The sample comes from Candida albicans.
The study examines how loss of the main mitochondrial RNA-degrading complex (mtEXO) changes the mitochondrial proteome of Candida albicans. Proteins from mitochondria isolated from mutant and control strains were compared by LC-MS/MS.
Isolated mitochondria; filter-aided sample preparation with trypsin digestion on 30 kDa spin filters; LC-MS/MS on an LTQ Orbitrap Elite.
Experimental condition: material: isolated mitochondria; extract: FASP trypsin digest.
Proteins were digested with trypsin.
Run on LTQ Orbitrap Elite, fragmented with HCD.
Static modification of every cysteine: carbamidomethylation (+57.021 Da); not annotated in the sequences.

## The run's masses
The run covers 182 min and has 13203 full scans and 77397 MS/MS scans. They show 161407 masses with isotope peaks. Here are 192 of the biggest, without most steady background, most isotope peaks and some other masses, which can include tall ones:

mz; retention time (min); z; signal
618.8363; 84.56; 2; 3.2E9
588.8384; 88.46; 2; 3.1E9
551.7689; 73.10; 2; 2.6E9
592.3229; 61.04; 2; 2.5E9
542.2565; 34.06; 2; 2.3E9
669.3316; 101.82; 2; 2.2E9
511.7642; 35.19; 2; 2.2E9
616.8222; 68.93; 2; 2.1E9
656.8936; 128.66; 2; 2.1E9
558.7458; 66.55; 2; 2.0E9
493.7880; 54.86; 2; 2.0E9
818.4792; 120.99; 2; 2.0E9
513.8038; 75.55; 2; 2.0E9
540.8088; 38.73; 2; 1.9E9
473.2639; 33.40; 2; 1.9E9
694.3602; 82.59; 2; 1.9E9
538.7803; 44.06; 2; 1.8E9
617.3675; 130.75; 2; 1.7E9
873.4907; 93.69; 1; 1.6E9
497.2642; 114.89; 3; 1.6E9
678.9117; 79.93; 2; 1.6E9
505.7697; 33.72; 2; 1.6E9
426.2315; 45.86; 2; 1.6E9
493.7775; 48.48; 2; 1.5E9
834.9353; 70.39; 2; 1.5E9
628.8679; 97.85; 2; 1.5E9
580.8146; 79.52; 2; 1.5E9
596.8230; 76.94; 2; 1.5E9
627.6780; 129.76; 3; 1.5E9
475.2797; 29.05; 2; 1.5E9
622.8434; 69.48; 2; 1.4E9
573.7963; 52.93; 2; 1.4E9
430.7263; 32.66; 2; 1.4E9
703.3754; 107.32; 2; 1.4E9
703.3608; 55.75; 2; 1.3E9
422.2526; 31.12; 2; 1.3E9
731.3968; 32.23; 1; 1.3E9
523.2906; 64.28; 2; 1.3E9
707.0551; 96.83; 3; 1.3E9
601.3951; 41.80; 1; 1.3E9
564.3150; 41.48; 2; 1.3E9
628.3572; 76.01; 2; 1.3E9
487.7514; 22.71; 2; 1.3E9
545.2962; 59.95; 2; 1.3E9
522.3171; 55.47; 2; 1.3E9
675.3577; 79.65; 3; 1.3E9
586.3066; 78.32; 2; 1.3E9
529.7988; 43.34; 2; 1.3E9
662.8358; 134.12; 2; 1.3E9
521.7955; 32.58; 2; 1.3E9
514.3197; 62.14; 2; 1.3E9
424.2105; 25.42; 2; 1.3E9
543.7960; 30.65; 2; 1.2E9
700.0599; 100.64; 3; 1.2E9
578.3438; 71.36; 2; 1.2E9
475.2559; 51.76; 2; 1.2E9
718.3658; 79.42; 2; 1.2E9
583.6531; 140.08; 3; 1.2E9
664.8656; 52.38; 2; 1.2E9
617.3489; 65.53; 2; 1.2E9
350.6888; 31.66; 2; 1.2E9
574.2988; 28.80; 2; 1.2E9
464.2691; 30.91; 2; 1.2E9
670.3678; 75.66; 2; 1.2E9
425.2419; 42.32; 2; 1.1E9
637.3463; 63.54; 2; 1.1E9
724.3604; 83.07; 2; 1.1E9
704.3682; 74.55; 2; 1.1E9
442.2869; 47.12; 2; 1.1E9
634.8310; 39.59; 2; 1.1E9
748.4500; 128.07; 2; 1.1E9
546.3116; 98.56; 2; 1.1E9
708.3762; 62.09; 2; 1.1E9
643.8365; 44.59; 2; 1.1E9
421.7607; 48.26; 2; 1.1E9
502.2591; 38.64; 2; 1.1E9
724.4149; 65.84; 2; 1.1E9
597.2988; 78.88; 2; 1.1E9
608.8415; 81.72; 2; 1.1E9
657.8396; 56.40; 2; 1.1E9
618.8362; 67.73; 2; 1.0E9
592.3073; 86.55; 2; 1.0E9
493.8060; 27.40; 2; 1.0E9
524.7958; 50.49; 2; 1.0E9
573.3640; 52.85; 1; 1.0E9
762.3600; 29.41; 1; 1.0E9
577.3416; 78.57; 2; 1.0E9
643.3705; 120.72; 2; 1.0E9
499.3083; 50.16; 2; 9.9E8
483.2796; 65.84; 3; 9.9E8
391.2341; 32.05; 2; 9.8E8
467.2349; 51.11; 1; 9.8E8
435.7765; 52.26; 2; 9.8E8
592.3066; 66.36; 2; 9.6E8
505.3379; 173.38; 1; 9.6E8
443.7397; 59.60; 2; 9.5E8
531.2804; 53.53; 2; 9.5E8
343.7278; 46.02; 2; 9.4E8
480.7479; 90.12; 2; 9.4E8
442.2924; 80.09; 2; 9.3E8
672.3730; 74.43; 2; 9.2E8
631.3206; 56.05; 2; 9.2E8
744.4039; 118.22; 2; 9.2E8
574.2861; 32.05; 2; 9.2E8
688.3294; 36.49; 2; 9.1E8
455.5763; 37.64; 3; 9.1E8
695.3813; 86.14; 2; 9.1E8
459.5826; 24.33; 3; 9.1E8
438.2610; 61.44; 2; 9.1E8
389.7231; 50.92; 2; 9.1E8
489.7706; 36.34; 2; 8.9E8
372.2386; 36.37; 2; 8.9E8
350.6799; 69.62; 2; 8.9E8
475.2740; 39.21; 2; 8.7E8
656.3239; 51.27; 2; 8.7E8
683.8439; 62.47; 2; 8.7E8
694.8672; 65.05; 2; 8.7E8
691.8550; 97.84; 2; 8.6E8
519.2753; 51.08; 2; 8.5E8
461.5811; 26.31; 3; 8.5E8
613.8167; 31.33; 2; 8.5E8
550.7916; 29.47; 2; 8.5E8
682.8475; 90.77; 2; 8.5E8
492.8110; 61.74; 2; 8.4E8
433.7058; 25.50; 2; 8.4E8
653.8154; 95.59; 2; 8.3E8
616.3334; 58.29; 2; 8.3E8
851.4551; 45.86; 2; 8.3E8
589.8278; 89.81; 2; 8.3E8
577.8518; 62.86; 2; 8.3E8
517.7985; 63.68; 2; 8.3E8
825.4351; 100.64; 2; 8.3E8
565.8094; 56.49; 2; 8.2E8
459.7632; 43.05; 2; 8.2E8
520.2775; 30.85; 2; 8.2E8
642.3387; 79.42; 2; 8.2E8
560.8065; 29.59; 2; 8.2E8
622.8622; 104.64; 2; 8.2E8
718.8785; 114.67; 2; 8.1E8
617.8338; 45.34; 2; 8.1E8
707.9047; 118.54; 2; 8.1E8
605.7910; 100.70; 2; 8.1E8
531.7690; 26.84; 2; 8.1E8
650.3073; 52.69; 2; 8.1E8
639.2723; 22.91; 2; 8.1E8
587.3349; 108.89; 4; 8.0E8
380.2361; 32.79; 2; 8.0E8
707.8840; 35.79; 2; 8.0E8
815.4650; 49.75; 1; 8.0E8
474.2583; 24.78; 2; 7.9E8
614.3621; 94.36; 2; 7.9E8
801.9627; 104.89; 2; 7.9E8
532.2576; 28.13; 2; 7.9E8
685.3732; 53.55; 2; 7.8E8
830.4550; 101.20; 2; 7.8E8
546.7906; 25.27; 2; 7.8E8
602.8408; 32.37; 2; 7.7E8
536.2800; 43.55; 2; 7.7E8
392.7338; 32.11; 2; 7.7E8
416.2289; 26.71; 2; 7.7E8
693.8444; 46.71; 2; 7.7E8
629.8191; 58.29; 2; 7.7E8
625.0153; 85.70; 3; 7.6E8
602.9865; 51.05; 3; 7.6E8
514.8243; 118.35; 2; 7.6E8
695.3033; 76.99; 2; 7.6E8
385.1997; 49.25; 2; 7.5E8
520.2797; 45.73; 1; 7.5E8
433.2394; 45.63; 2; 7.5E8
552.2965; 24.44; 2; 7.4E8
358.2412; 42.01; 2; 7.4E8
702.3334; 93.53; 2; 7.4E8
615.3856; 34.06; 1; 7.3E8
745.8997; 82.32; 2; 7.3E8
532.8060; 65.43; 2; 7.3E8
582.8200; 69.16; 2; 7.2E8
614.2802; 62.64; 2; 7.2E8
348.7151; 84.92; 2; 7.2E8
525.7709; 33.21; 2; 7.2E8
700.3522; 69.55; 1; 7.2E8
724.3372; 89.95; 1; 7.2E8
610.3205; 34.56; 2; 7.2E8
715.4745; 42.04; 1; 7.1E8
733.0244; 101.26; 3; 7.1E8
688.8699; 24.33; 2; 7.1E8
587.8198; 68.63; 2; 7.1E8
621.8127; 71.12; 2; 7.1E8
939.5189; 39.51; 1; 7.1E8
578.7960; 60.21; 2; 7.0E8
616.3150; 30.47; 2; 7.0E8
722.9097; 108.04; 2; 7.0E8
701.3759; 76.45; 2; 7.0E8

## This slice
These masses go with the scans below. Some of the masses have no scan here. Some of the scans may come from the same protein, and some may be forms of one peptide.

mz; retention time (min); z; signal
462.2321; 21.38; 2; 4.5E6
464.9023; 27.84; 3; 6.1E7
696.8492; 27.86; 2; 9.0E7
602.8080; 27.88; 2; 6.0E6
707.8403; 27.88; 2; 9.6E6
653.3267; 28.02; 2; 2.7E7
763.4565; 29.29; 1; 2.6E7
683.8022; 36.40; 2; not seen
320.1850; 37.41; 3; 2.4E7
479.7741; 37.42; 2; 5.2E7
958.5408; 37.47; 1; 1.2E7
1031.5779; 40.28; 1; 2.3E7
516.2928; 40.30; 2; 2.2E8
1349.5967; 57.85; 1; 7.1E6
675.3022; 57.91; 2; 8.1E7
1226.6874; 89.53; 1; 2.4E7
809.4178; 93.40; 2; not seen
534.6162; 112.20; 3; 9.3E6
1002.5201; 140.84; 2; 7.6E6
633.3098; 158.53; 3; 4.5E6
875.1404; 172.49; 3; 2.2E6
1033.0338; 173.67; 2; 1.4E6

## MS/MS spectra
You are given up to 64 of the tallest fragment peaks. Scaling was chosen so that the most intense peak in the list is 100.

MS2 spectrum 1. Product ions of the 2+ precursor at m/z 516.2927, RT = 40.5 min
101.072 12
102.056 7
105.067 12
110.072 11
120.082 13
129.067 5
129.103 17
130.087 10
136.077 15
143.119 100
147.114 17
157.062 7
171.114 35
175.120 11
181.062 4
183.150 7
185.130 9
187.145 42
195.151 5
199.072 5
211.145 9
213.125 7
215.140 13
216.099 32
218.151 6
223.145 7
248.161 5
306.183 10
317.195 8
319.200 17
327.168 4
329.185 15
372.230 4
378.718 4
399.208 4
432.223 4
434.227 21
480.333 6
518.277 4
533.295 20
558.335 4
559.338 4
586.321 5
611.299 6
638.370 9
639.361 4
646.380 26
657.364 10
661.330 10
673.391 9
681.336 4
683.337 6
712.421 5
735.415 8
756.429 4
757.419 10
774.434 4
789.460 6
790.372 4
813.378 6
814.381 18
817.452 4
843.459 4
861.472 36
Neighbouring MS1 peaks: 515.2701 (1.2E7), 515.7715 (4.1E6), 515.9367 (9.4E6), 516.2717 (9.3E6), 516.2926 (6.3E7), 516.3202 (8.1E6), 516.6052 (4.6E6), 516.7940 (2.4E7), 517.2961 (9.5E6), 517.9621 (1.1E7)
Proposed peptide: AVSQLVDTAK 99%
Identified fragments: 101.072: imm. Q | 129.103: y1-H2O+ | 130.087: y1-NH3+ | 143.119: a2+ | 147.114: y1+ | 171.114: b2+ | 216.099: internal SQ | 218.151: y2+ | 319.200: y3+ | 329.185: internal SQL | 378.718: y7-H2O++ | 434.227: y4+ | 533.295: y5+ | 646.380: y6+ | 756.429: y7-H2O+ | 757.419: y7-NH3+ | 774.434: y7+ | 843.459: y8-H2O+ | 861.472: y8+

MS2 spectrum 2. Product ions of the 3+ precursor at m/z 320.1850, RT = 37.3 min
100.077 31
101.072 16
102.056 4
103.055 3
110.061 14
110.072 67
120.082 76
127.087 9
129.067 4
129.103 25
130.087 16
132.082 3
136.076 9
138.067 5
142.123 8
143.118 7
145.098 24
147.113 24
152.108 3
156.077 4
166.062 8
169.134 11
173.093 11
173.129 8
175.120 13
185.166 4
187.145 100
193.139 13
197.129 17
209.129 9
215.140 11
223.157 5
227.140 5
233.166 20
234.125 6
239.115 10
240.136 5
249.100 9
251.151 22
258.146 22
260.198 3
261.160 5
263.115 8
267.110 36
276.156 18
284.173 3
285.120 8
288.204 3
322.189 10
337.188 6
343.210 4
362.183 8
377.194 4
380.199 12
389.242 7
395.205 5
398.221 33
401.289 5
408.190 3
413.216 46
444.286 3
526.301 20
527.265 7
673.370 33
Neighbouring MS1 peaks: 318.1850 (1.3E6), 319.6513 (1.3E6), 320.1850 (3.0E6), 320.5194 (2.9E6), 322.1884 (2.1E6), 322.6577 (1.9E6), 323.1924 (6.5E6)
Proposed peptide: ATIFLHEK 99%
Identified fragments: 102.056: imm. E | 110.072: imm. H | 120.082: imm. F | 129.103: y1-H2O+ | 130.087: y1-NH3+ | 145.098: a2+ | 147.113: y1+ | 173.093: b2+ | 258.146: y2-H2O+ | 276.156: y2+ | 337.188: y5++ | 395.205: y3-H2O+ | 398.221: internal FLH | 413.216: y3+ | 526.301: y4+ | 527.265: internal FLHE | 673.370: y5+

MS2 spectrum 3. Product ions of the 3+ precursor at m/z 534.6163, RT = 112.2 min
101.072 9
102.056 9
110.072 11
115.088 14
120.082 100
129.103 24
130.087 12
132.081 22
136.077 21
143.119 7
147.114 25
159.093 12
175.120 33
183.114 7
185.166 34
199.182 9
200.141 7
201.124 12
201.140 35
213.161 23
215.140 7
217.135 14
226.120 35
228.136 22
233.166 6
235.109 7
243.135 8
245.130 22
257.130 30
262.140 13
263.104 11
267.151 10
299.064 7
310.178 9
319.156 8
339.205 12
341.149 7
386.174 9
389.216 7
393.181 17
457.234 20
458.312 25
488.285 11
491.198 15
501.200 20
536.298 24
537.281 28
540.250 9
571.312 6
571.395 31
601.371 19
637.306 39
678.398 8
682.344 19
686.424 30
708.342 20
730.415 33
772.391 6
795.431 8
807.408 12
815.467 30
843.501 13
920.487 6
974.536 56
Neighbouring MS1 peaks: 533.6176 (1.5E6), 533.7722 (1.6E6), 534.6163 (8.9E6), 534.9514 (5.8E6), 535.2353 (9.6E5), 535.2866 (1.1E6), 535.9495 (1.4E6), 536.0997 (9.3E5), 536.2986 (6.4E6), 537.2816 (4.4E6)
Proposed peptide: LVEDPQIVAPFMDK 99%
Identified fragments: 101.072: imm. Q | 102.056: imm. E | 120.082: imm. F | 129.103: y1-H2O+ | 130.087: y1-NH3+ | 147.114: y1+ | 185.166: a2+ | 213.161: b2+ | 262.140: y2+ | 319.156: y5++ | 339.205: internal PQI | 341.149: internal DPQ | 393.181: y3+ | 457.234: b4+ | 491.198: internal PFMD | 540.250: y4+ | 637.306: y5+ | 682.344: b6+ | 708.342: y6+ | 795.431: b7+ | 807.408: y7+ | 920.487: y8+

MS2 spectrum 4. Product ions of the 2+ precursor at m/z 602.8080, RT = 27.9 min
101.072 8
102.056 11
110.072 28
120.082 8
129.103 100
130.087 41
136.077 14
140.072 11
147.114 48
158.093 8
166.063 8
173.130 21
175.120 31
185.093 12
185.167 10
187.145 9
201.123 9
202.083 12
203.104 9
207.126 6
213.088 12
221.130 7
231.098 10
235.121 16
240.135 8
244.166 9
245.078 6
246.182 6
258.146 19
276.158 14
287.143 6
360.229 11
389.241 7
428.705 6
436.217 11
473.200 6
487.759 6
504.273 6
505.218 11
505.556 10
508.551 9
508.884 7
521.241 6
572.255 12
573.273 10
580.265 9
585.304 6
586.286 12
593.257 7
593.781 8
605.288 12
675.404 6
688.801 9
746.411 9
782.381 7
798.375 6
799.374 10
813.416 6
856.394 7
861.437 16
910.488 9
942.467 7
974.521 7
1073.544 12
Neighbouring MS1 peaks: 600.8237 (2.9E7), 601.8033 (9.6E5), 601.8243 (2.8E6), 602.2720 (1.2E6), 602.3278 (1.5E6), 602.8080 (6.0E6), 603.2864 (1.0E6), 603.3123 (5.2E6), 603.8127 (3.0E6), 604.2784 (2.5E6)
Proposed peptide: ETIDNKDIEK 99%
Identified fragments: 102.056: a1+ | 129.103: y1-H2O+ | 130.087: y1-NH3+ | 147.114: y1+ | 203.104: a2+ | 213.088: b2-H2O+ | 231.098: b2+ | 258.146: y2-H2O+ | 276.158: y2+ | 389.241: y3+ | 473.200: internal DNKD | 487.759: y8++ | 504.273: y4+ | 521.241: b9-NH3++ | 746.411: y6+ | 798.375: b7-H2O+ | 861.437: y7+ | 974.521: y8+

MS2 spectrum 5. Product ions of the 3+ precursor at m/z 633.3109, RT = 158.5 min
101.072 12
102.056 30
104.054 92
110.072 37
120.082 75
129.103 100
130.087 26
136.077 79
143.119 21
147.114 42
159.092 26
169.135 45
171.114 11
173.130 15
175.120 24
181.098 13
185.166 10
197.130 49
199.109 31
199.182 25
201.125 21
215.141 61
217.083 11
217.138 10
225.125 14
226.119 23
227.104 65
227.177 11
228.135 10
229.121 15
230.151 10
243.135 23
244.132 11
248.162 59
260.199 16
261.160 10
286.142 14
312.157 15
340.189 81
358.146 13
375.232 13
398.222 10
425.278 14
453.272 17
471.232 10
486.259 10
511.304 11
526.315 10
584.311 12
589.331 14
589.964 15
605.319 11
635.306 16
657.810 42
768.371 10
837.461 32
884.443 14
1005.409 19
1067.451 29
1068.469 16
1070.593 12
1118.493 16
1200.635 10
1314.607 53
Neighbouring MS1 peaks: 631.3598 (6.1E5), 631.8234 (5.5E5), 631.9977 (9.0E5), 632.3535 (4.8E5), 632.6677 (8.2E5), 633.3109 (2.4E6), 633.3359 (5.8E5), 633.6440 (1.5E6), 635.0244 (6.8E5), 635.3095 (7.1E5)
Proposed peptide: MPELIPVLSESMWDTK with a sodium ion in place of a proton (+21.982 Da); the site is not settled 40%
Identified fragments: 102.056: imm. E | 104.054: imm. M | 129.103: y1-H2O+ | 130.087: y1-NH3+ | 147.114: y1+ | 159.092: imm. W | 230.151: y2-H2O+ | 248.162: y2+ | 340.189: internal PEL | 358.146: b3+ | 453.272: internal PELI | 471.232: b4+ | 584.311: b5+ | 635.306: internal PVLSE[Cation:Na]S | 657.810: y11++ | 1005.409: y8+ | 1118.493: y9+ | 1314.607: y11+

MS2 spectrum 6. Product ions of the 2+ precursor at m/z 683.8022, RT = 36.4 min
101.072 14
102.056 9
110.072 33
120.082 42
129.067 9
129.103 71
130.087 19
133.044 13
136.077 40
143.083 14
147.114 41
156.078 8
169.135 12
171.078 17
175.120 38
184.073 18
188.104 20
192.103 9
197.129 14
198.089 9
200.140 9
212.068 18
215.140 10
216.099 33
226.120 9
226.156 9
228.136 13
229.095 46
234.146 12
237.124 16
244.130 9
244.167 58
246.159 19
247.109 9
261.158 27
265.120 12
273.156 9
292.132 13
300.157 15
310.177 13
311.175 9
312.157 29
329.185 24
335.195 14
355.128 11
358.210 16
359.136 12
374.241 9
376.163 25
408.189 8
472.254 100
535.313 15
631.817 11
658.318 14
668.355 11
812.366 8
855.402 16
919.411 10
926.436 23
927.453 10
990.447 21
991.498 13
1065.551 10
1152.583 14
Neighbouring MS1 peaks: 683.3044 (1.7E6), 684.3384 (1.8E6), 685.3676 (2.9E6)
Proposed peptide: NNFANM[Oxidation]ADPEAR via the M+1 peak 99%
Identified fragments: 102.056: imm. E | 120.082: imm. F | 175.120: y1+ | 212.068: b2-NH3+ | 229.095: b2+ | 246.159: y2+ | 359.136: b3-NH3+ | 376.163: b3+ | 472.254: y4+ | 658.318: y6+ | 855.402: y8-CH4SO+ | 919.411: y8+ | 926.436: y9-CH4SO+ | 990.447: y9+

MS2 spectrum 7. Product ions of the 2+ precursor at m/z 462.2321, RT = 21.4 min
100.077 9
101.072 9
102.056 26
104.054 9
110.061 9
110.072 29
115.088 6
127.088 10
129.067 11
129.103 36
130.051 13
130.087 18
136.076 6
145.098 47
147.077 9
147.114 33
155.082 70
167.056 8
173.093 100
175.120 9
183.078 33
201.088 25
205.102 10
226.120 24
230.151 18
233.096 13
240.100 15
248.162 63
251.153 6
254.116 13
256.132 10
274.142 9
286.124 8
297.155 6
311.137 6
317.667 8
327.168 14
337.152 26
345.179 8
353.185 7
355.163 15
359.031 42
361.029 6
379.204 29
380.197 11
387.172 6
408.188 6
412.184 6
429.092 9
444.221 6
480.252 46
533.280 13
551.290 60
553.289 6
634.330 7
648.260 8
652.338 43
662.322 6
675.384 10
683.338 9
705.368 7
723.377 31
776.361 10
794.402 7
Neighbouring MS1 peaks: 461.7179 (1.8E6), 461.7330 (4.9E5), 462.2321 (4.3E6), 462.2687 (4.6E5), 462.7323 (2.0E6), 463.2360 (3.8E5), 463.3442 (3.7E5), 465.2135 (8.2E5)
Proposed peptide: EAATATMTK 99%
Identified fragments: 102.056: a1+ | 104.054: imm. M | 129.103: y1-H2O+ | 130.087: y1-NH3+ | 147.114: y1+ | 173.093: a2+ | 183.078: b2-H2O+ | 201.088: b2+ | 205.102: internal TM-CO | 230.151: y2-H2O+ | 233.096: internal TM | 248.162: y2+ | 254.116: b3-H2O+ | 256.132: internal TAT-H2O | 274.142: internal TAT | 317.667: y6-H2O++ | 345.179: internal ATAT | 353.185: y7-H2O++ | 355.163: b4-H2O+ | 379.204: y3+ | 480.252: y4+ | 533.280: y5-H2O+ | 551.290: y5+ | 634.330: y6-H2O+ | 652.338: y6+ | 705.368: y7-H2O+ | 723.377: y7+

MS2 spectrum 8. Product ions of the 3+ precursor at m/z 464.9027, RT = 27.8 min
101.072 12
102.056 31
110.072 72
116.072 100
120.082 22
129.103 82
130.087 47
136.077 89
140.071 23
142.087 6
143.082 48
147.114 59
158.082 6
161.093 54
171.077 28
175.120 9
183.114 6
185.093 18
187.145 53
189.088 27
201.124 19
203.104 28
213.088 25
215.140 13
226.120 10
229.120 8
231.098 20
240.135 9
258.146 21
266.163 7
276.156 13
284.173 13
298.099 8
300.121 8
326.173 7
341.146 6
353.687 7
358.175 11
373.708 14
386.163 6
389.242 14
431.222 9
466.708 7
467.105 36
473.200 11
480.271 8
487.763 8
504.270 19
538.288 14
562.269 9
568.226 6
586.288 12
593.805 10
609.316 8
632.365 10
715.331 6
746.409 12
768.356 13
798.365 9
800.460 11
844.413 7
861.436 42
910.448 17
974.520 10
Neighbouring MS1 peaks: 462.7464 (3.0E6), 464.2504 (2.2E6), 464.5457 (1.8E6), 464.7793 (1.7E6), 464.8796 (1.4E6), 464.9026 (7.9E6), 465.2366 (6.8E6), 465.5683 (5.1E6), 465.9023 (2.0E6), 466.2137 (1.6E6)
Against scan 4, the neutral mass is about 188.08 Da heavier. Shared peaks include that scan's y1+, y2+, y3+, y4+, y6+, y7+, y8+ and y8++.
Proposed peptide: STETIDNKDIEK 99%
Identified fragments: 102.056: imm. E | 129.103: y1-H2O+ | 130.087: y1-NH3+ | 147.114: y1+ | 161.093: a2+ | 171.077: b2-H2O+ | 189.088: b2+ | 258.146: y2-H2O+ | 276.156: y2+ | 300.121: b3-H2O+ | 358.175: internal DNK | 373.708: y6++ | 389.242: y3+ | 431.222: y7++ | 473.200: internal DNKD | 487.763: y8++ | 504.270: y4+ | 538.288: y9++ | 593.805: y10-H2O++ | 632.365: y5+ | 746.409: y6+ | 844.413: y7-NH3+ | 861.436: y7+ | 974.520: y8+

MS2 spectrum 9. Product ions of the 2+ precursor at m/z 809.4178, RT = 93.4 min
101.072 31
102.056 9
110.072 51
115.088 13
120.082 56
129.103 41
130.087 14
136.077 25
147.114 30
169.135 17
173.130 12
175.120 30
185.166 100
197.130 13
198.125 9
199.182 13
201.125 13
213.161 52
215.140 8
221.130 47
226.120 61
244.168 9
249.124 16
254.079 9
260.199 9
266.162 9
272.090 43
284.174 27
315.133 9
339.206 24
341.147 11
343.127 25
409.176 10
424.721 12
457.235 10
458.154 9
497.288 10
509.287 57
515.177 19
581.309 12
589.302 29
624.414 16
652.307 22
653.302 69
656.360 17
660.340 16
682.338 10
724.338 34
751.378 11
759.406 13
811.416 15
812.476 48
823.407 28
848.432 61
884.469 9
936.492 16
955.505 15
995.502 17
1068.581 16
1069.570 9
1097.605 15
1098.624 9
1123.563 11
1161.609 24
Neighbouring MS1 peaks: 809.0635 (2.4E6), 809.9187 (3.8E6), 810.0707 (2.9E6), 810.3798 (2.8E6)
Relative to scan 3, the neutral mass is about 15.99 Da heavier. Recurring here: that scan's b2+, b4+, b6+ and y1+. Moved by the same mass: scan 3's y3+ to 409.176, y5+ to 653.302, y6+ to 724.338, y7+ to 823.407, y8+ to 936.492.
Proposed peptide: LVEDPQIVAPFM[Oxidation]DK 99%
Identified fragments: 101.072: imm. Q | 102.056: imm. E | 120.082: imm. F | 129.103: y1-H2O+ | 130.087: y1-NH3+ | 147.114: y1+ | 185.166: a2+ | 213.161: b2+ | 339.206: internal PQI | 341.147: internal DPQ | 409.176: y3+ | 457.235: b4+ | 581.309: y10++ | 589.302: y5-CH4SO+ | 653.302: y5+ | 660.340: y6-CH4SO+ | 682.338: b6+ | 724.338: y6+ | 759.406: y7-CH4SO+ | 823.407: y7+ | 936.492: y8+ | 1097.605: y10-CH4SO+ | 1161.609: y10+
Probable second peptide in the scan: TFTTVADHQTTVQFPVYQGER/3 at m/z 809.07, with 175.120: y1+ | 249.124: b2+ | 652.307: y5+ | 751.378: y6+ | 848.432: y7+ | 995.502: y8+ | 1123.563: y9+

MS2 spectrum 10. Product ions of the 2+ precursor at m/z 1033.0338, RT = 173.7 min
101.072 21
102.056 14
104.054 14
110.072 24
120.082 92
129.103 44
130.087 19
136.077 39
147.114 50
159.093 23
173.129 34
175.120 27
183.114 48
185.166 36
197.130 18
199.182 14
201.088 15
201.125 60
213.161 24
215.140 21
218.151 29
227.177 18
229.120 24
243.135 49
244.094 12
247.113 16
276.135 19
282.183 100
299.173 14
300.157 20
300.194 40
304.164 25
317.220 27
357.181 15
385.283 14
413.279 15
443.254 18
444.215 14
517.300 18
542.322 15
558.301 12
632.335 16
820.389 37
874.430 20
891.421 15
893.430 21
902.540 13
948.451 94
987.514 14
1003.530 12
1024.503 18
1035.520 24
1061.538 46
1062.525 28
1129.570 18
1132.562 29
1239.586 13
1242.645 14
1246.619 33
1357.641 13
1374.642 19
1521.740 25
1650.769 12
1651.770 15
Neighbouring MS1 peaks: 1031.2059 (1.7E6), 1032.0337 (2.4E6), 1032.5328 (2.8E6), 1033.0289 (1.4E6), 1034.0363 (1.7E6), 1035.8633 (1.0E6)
Proposed peptide: FDVALNYIAAIAGDLVDER 40%
Identified fragments: 102.056: imm. E | 120.082: imm. F | 136.077: imm. Y | 175.120: y1+ | 304.164: y2+ | 874.430: y8+ | 987.514: y9+ | 1024.503: precursor-NH3++ | 1061.538: b10-NH3+ | 1129.570: y11+

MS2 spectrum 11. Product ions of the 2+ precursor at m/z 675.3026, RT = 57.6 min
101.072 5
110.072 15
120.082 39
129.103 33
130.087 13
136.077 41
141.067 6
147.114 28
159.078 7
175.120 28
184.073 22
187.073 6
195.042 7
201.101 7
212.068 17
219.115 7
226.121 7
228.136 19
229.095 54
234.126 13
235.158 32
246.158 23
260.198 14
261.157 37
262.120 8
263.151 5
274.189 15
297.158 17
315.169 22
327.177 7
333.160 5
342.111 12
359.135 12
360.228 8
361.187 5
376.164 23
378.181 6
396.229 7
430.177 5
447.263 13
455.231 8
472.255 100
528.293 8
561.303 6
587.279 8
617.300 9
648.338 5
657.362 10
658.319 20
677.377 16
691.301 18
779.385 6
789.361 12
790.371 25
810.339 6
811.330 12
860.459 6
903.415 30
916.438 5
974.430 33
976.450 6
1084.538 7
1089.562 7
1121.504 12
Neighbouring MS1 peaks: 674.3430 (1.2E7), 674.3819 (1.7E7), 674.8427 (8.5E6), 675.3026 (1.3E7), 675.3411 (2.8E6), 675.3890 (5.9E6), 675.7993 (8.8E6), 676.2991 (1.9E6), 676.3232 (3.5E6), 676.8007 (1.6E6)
Proposed peptide: NNFANMADPEAR 99%
Identified fragments: 120.082: imm. F | 159.078: internal AD-CO | 175.120: y1+ | 187.073: internal AD | 201.101: a2+ | 212.068: b2-NH3+ | 219.115: internal FA | 229.095: b2+ | 234.126: internal NF-CO | 246.158: y2+ | 262.120: internal NF | 333.160: internal NFA | 359.135: b3-NH3+ | 376.164: b3+ | 430.177: b4-NH3+ | 455.231: y4-NH3+ | 472.255: y4+ | 587.279: y5+ | 658.319: y6+ | 789.361: y7+ | 1121.504: y10+

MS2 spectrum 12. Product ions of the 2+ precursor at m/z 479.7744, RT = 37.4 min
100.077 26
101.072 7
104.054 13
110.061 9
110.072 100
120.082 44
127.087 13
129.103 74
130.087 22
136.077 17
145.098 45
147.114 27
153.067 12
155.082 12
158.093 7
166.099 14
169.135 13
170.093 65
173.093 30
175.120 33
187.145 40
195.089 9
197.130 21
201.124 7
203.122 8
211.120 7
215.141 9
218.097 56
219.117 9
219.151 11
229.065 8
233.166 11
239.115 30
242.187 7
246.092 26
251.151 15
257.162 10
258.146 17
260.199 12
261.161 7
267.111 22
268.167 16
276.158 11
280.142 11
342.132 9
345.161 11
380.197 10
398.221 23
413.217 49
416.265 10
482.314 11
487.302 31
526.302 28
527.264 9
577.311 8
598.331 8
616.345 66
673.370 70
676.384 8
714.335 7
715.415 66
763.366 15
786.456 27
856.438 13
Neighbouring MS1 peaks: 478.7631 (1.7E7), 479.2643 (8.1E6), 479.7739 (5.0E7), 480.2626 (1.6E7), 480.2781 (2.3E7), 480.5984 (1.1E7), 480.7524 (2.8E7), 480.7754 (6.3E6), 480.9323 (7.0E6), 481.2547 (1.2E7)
The same neutral mass as scan 2, at another charge and at about the same time. Shared peaks include scan 2's b2+, y1+, y2+, y3+, y4+ and y5+.
Proposed peptide: ATIFLHEK 99%
Identified fragments: 110.072: imm. H | 120.082: imm. F | 129.103: y1-H2O+ | 130.087: y1-NH3+ | 145.098: a2+ | 147.114: y1+ | 155.082: b2-H2O+ | 173.093: b2+ | 258.146: y2-H2O+ | 268.167: b3-H2O+ | 276.158: y2+ | 380.197: internal LHE | 398.221: internal FLH | 413.217: y3+ | 526.302: y4+ | 527.264: internal FLHE | 673.370: y5+ | 786.456: y6+

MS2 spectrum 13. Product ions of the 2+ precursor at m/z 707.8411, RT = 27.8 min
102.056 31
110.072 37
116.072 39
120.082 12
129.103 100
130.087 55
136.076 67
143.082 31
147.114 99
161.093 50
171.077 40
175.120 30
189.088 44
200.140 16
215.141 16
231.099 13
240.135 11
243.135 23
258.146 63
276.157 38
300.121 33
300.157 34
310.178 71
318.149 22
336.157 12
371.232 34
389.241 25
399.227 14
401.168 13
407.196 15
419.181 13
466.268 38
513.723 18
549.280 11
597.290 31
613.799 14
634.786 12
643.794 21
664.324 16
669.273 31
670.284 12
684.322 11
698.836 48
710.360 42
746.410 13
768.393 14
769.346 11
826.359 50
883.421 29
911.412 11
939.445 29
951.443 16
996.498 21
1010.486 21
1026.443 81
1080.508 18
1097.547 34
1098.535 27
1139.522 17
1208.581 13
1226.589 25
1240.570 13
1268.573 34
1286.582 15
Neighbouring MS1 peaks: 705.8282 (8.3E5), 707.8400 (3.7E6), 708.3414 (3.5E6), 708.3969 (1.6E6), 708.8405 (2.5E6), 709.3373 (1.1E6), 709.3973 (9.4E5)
Relative to scan 8, this peptide measures about 21.98 Da heavier. Shared peaks include that scan's b2+, y1+, y2+, y3+ and y6+. Shifted by that mass, divided by the ion's charge: that scan's y7+ to 883.421, y8+ to 996.498, y9++ to 549.280.
Proposed peptide: STETIDNKDIEK with a sodium ion in place of a proton (+21.982 Da) (unlocalised) 90%
Identified fragments: 102.056: imm. E | 129.103: y1-H2O+ | 130.087: y1-NH3+ | 147.114: y1+ | 161.093: a2+ | 171.077: b2-H2O+ | 189.088: b2+ | 215.141: internal TI | 231.099: internal TE | 243.135: internal IE | 258.146: y2-H2O+ | 276.157: y2+ | 300.121: b3-H2O+ | 371.232: y3-H2O+ | 389.241: y3+ | 401.168: b4-H2O+ | 419.181: b4+ | 513.723: b9++ | 549.280: y9++ | 613.799: y10++ | 634.786: b11++ | 664.324: y11++ | 669.273: b6+ | 698.836: precursor-H2O++ | 746.410: y6+ | 883.421: y7+ | 911.412: b8+ | 996.498: y8+ | 1026.443: b9+ | 1080.508: y9-NH3+ | 1097.547: y9+ | 1139.522: b10+ | 1208.581: y10-H2O+ | 1226.589: y10+ | 1240.570: a11+ | 1268.573: b11+

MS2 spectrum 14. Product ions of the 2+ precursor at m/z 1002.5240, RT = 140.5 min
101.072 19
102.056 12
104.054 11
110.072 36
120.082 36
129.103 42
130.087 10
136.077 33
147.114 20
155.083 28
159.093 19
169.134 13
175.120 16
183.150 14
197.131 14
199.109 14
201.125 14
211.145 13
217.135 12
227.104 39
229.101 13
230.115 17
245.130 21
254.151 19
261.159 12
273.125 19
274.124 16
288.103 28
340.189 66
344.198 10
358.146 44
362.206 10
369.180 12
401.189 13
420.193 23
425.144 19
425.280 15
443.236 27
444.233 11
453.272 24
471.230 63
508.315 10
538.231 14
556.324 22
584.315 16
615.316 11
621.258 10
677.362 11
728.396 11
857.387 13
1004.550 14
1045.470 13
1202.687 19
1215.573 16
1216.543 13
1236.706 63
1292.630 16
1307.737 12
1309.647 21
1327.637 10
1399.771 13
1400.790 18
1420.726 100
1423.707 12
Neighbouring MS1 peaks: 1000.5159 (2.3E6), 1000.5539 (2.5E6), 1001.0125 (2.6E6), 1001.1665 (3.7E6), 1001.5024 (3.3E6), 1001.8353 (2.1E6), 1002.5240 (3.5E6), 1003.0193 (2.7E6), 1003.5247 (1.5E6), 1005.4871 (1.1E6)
Proposed peptide: MPELIPVLSESMWDTKK 90%
Identified fragments: 102.056: imm. E | 104.054: imm. M | 129.103: y1-H2O+ | 130.087: y1-NH3+ | 147.114: y1+ | 159.093: imm. W | 229.101: b2+ | 340.189: internal PEL | 358.146: b3+ | 443.236: a4+ | 453.272: internal PELI | 471.230: b4+ | 556.324: a5+ | 584.315: b5+ | 677.362: y5+ | 1309.647: b12-H2O+ | 1420.726: y12+

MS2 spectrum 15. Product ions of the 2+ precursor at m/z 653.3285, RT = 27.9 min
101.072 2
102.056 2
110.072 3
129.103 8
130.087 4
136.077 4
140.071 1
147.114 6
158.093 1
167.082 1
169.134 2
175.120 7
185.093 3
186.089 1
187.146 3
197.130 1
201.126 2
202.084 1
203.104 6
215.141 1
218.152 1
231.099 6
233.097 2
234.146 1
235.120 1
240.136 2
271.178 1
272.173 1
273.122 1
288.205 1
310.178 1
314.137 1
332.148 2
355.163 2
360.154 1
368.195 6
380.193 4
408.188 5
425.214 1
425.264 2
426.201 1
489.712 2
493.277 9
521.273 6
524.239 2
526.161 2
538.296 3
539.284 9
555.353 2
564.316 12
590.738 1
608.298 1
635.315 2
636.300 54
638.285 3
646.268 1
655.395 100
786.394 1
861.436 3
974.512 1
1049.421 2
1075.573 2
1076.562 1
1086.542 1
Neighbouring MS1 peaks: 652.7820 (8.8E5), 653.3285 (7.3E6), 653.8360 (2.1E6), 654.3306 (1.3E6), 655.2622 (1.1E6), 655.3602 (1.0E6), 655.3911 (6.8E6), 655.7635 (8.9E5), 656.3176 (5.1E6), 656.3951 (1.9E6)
Against scan 4, the neutral mass is about 101.04 Da heavier. Recurring here: that scan's y1+ and y7+. Shifted by that mass: that scan's b2+ to 332.148 (b3+ here), y8+ to 1075.573 (y9+ here).
Proposed peptide: TETIDNKDIEK 50%
Identified fragments: 102.056: imm. E | 129.103: y1-H2O+ | 130.087: y1-NH3+ | 147.114: y1+ | 203.104: a2+ | 231.099: b2+ | 314.137: b3-H2O+ | 332.148: b3+ | 861.436: y7+ | 1075.573: y9+

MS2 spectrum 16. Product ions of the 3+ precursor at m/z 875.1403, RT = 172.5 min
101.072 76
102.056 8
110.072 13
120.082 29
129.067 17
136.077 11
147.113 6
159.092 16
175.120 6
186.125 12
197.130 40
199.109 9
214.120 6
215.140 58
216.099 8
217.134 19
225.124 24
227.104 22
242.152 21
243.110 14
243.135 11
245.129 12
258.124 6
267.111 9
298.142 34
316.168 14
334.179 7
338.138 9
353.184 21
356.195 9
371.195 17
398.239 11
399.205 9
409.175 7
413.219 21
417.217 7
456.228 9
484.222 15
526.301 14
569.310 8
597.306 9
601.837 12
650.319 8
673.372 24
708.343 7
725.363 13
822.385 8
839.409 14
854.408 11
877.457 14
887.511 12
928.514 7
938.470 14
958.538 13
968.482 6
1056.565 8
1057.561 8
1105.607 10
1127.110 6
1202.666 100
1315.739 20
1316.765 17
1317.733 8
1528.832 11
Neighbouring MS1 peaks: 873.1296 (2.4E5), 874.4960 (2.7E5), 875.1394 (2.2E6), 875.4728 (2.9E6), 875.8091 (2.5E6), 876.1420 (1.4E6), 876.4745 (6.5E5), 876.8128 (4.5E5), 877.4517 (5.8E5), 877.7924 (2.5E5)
Relative to scan 12, the neutral mass is about 1664.86 Da heavier. The peaks in common include scan 12's y1+, y3+, y4+ and y5+.
Proposed peptide: EIQPEAWLQNVLPFATIFLHEK 99%
Identified fragments: 101.072: imm. Q | 102.056: a1+ | 110.072: imm. H | 120.082: imm. F | 147.113: y1+ | 159.092: imm. W | 186.125: internal NV-CO | 199.109: internal PE-CO | 214.120: internal NV | 215.140: a2+ | 217.134: internal PF-CO | 225.124: b2-H2O+ | 227.104: internal PE | 242.152: internal IQ | 243.110: internal QN | 243.135: b2+ | 245.129: internal PF | 258.124: internal AW | 267.111: internal HE | 298.142: internal PEA | 316.168: internal PFA | 353.184: b3-H2O+ | 356.195: internal LQN | 371.195: b3+ | 413.219: y3+ | 417.217: internal PFAT | 484.222: internal PEAW | 526.301: y4+ | 597.306: internal PEAWL | 601.837: y10++ | 650.319: b6-H2O+ | 673.372: y5+ | 725.363: internal PEAWLQ | 854.408: b7+ | 887.511: y7+ | 958.538: y8+ | 1105.607: y9+ | 1127.110: y19++ | 1202.666: y10+ | 1315.739: y11+

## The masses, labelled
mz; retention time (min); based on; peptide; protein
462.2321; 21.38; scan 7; EAATATMTK; CEF3
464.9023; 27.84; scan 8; STETIDNKDIEK; CEF3
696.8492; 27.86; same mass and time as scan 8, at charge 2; STETIDNKDIEK; CEF3
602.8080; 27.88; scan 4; ETIDNKDIEK; CEF3
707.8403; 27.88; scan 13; STETIDNKDIEK, carrying a sodium ion in place of a proton (+21.982 Da) at an undetermined site; CEF3
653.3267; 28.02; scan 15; TETIDNKDIEK (uncertain); CEF3, if the peptide is right
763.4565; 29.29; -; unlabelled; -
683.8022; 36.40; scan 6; NNFANM[Oxidation]ADPEAR via the M+1 peak; CEF3
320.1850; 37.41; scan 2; ATIFLHEK; CEF3
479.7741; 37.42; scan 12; ATIFLHEK; CEF3
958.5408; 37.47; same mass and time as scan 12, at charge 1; ATIFLHEK; CEF3
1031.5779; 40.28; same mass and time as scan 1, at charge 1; AVSQLVDTAK; CEF3
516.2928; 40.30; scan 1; AVSQLVDTAK; CEF3
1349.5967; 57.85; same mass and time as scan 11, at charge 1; NNFANMADPEAR; CEF3
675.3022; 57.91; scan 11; NNFANMADPEAR; CEF3
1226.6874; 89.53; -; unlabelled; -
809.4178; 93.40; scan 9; LVEDPQIVAPFM[Oxidation]DK; CEF3
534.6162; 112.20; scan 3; LVEDPQIVAPFMDK; CEF3
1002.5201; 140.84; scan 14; MPELIPVLSESMWDTKK; CEF3
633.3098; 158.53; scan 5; MPELIPVLSESMWDTK, carrying a sodium ion in place of a proton (+21.982 Da) at an undetermined site (only a guess); CEF3, if the peptide is right
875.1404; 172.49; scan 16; EIQPEAWLQNVLPFATIFLHEK; CEF3
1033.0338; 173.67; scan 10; FDVALNYIAAIAGDLVDER (only a guess); CEF3, if the peptide is right

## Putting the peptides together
- Scans 1, 2, 3, 4, 6, 7, 8, 9, 11, 12, 13, 14 and 16: 9 peptides of Elongation factor 3 (CEF3, P25997). These scans cover residues 155-164, 171-187, 191-211, 279-292, 299-310 and 380-401 of its 1050 residues. Scans 5, 10 and 15 may belong here too.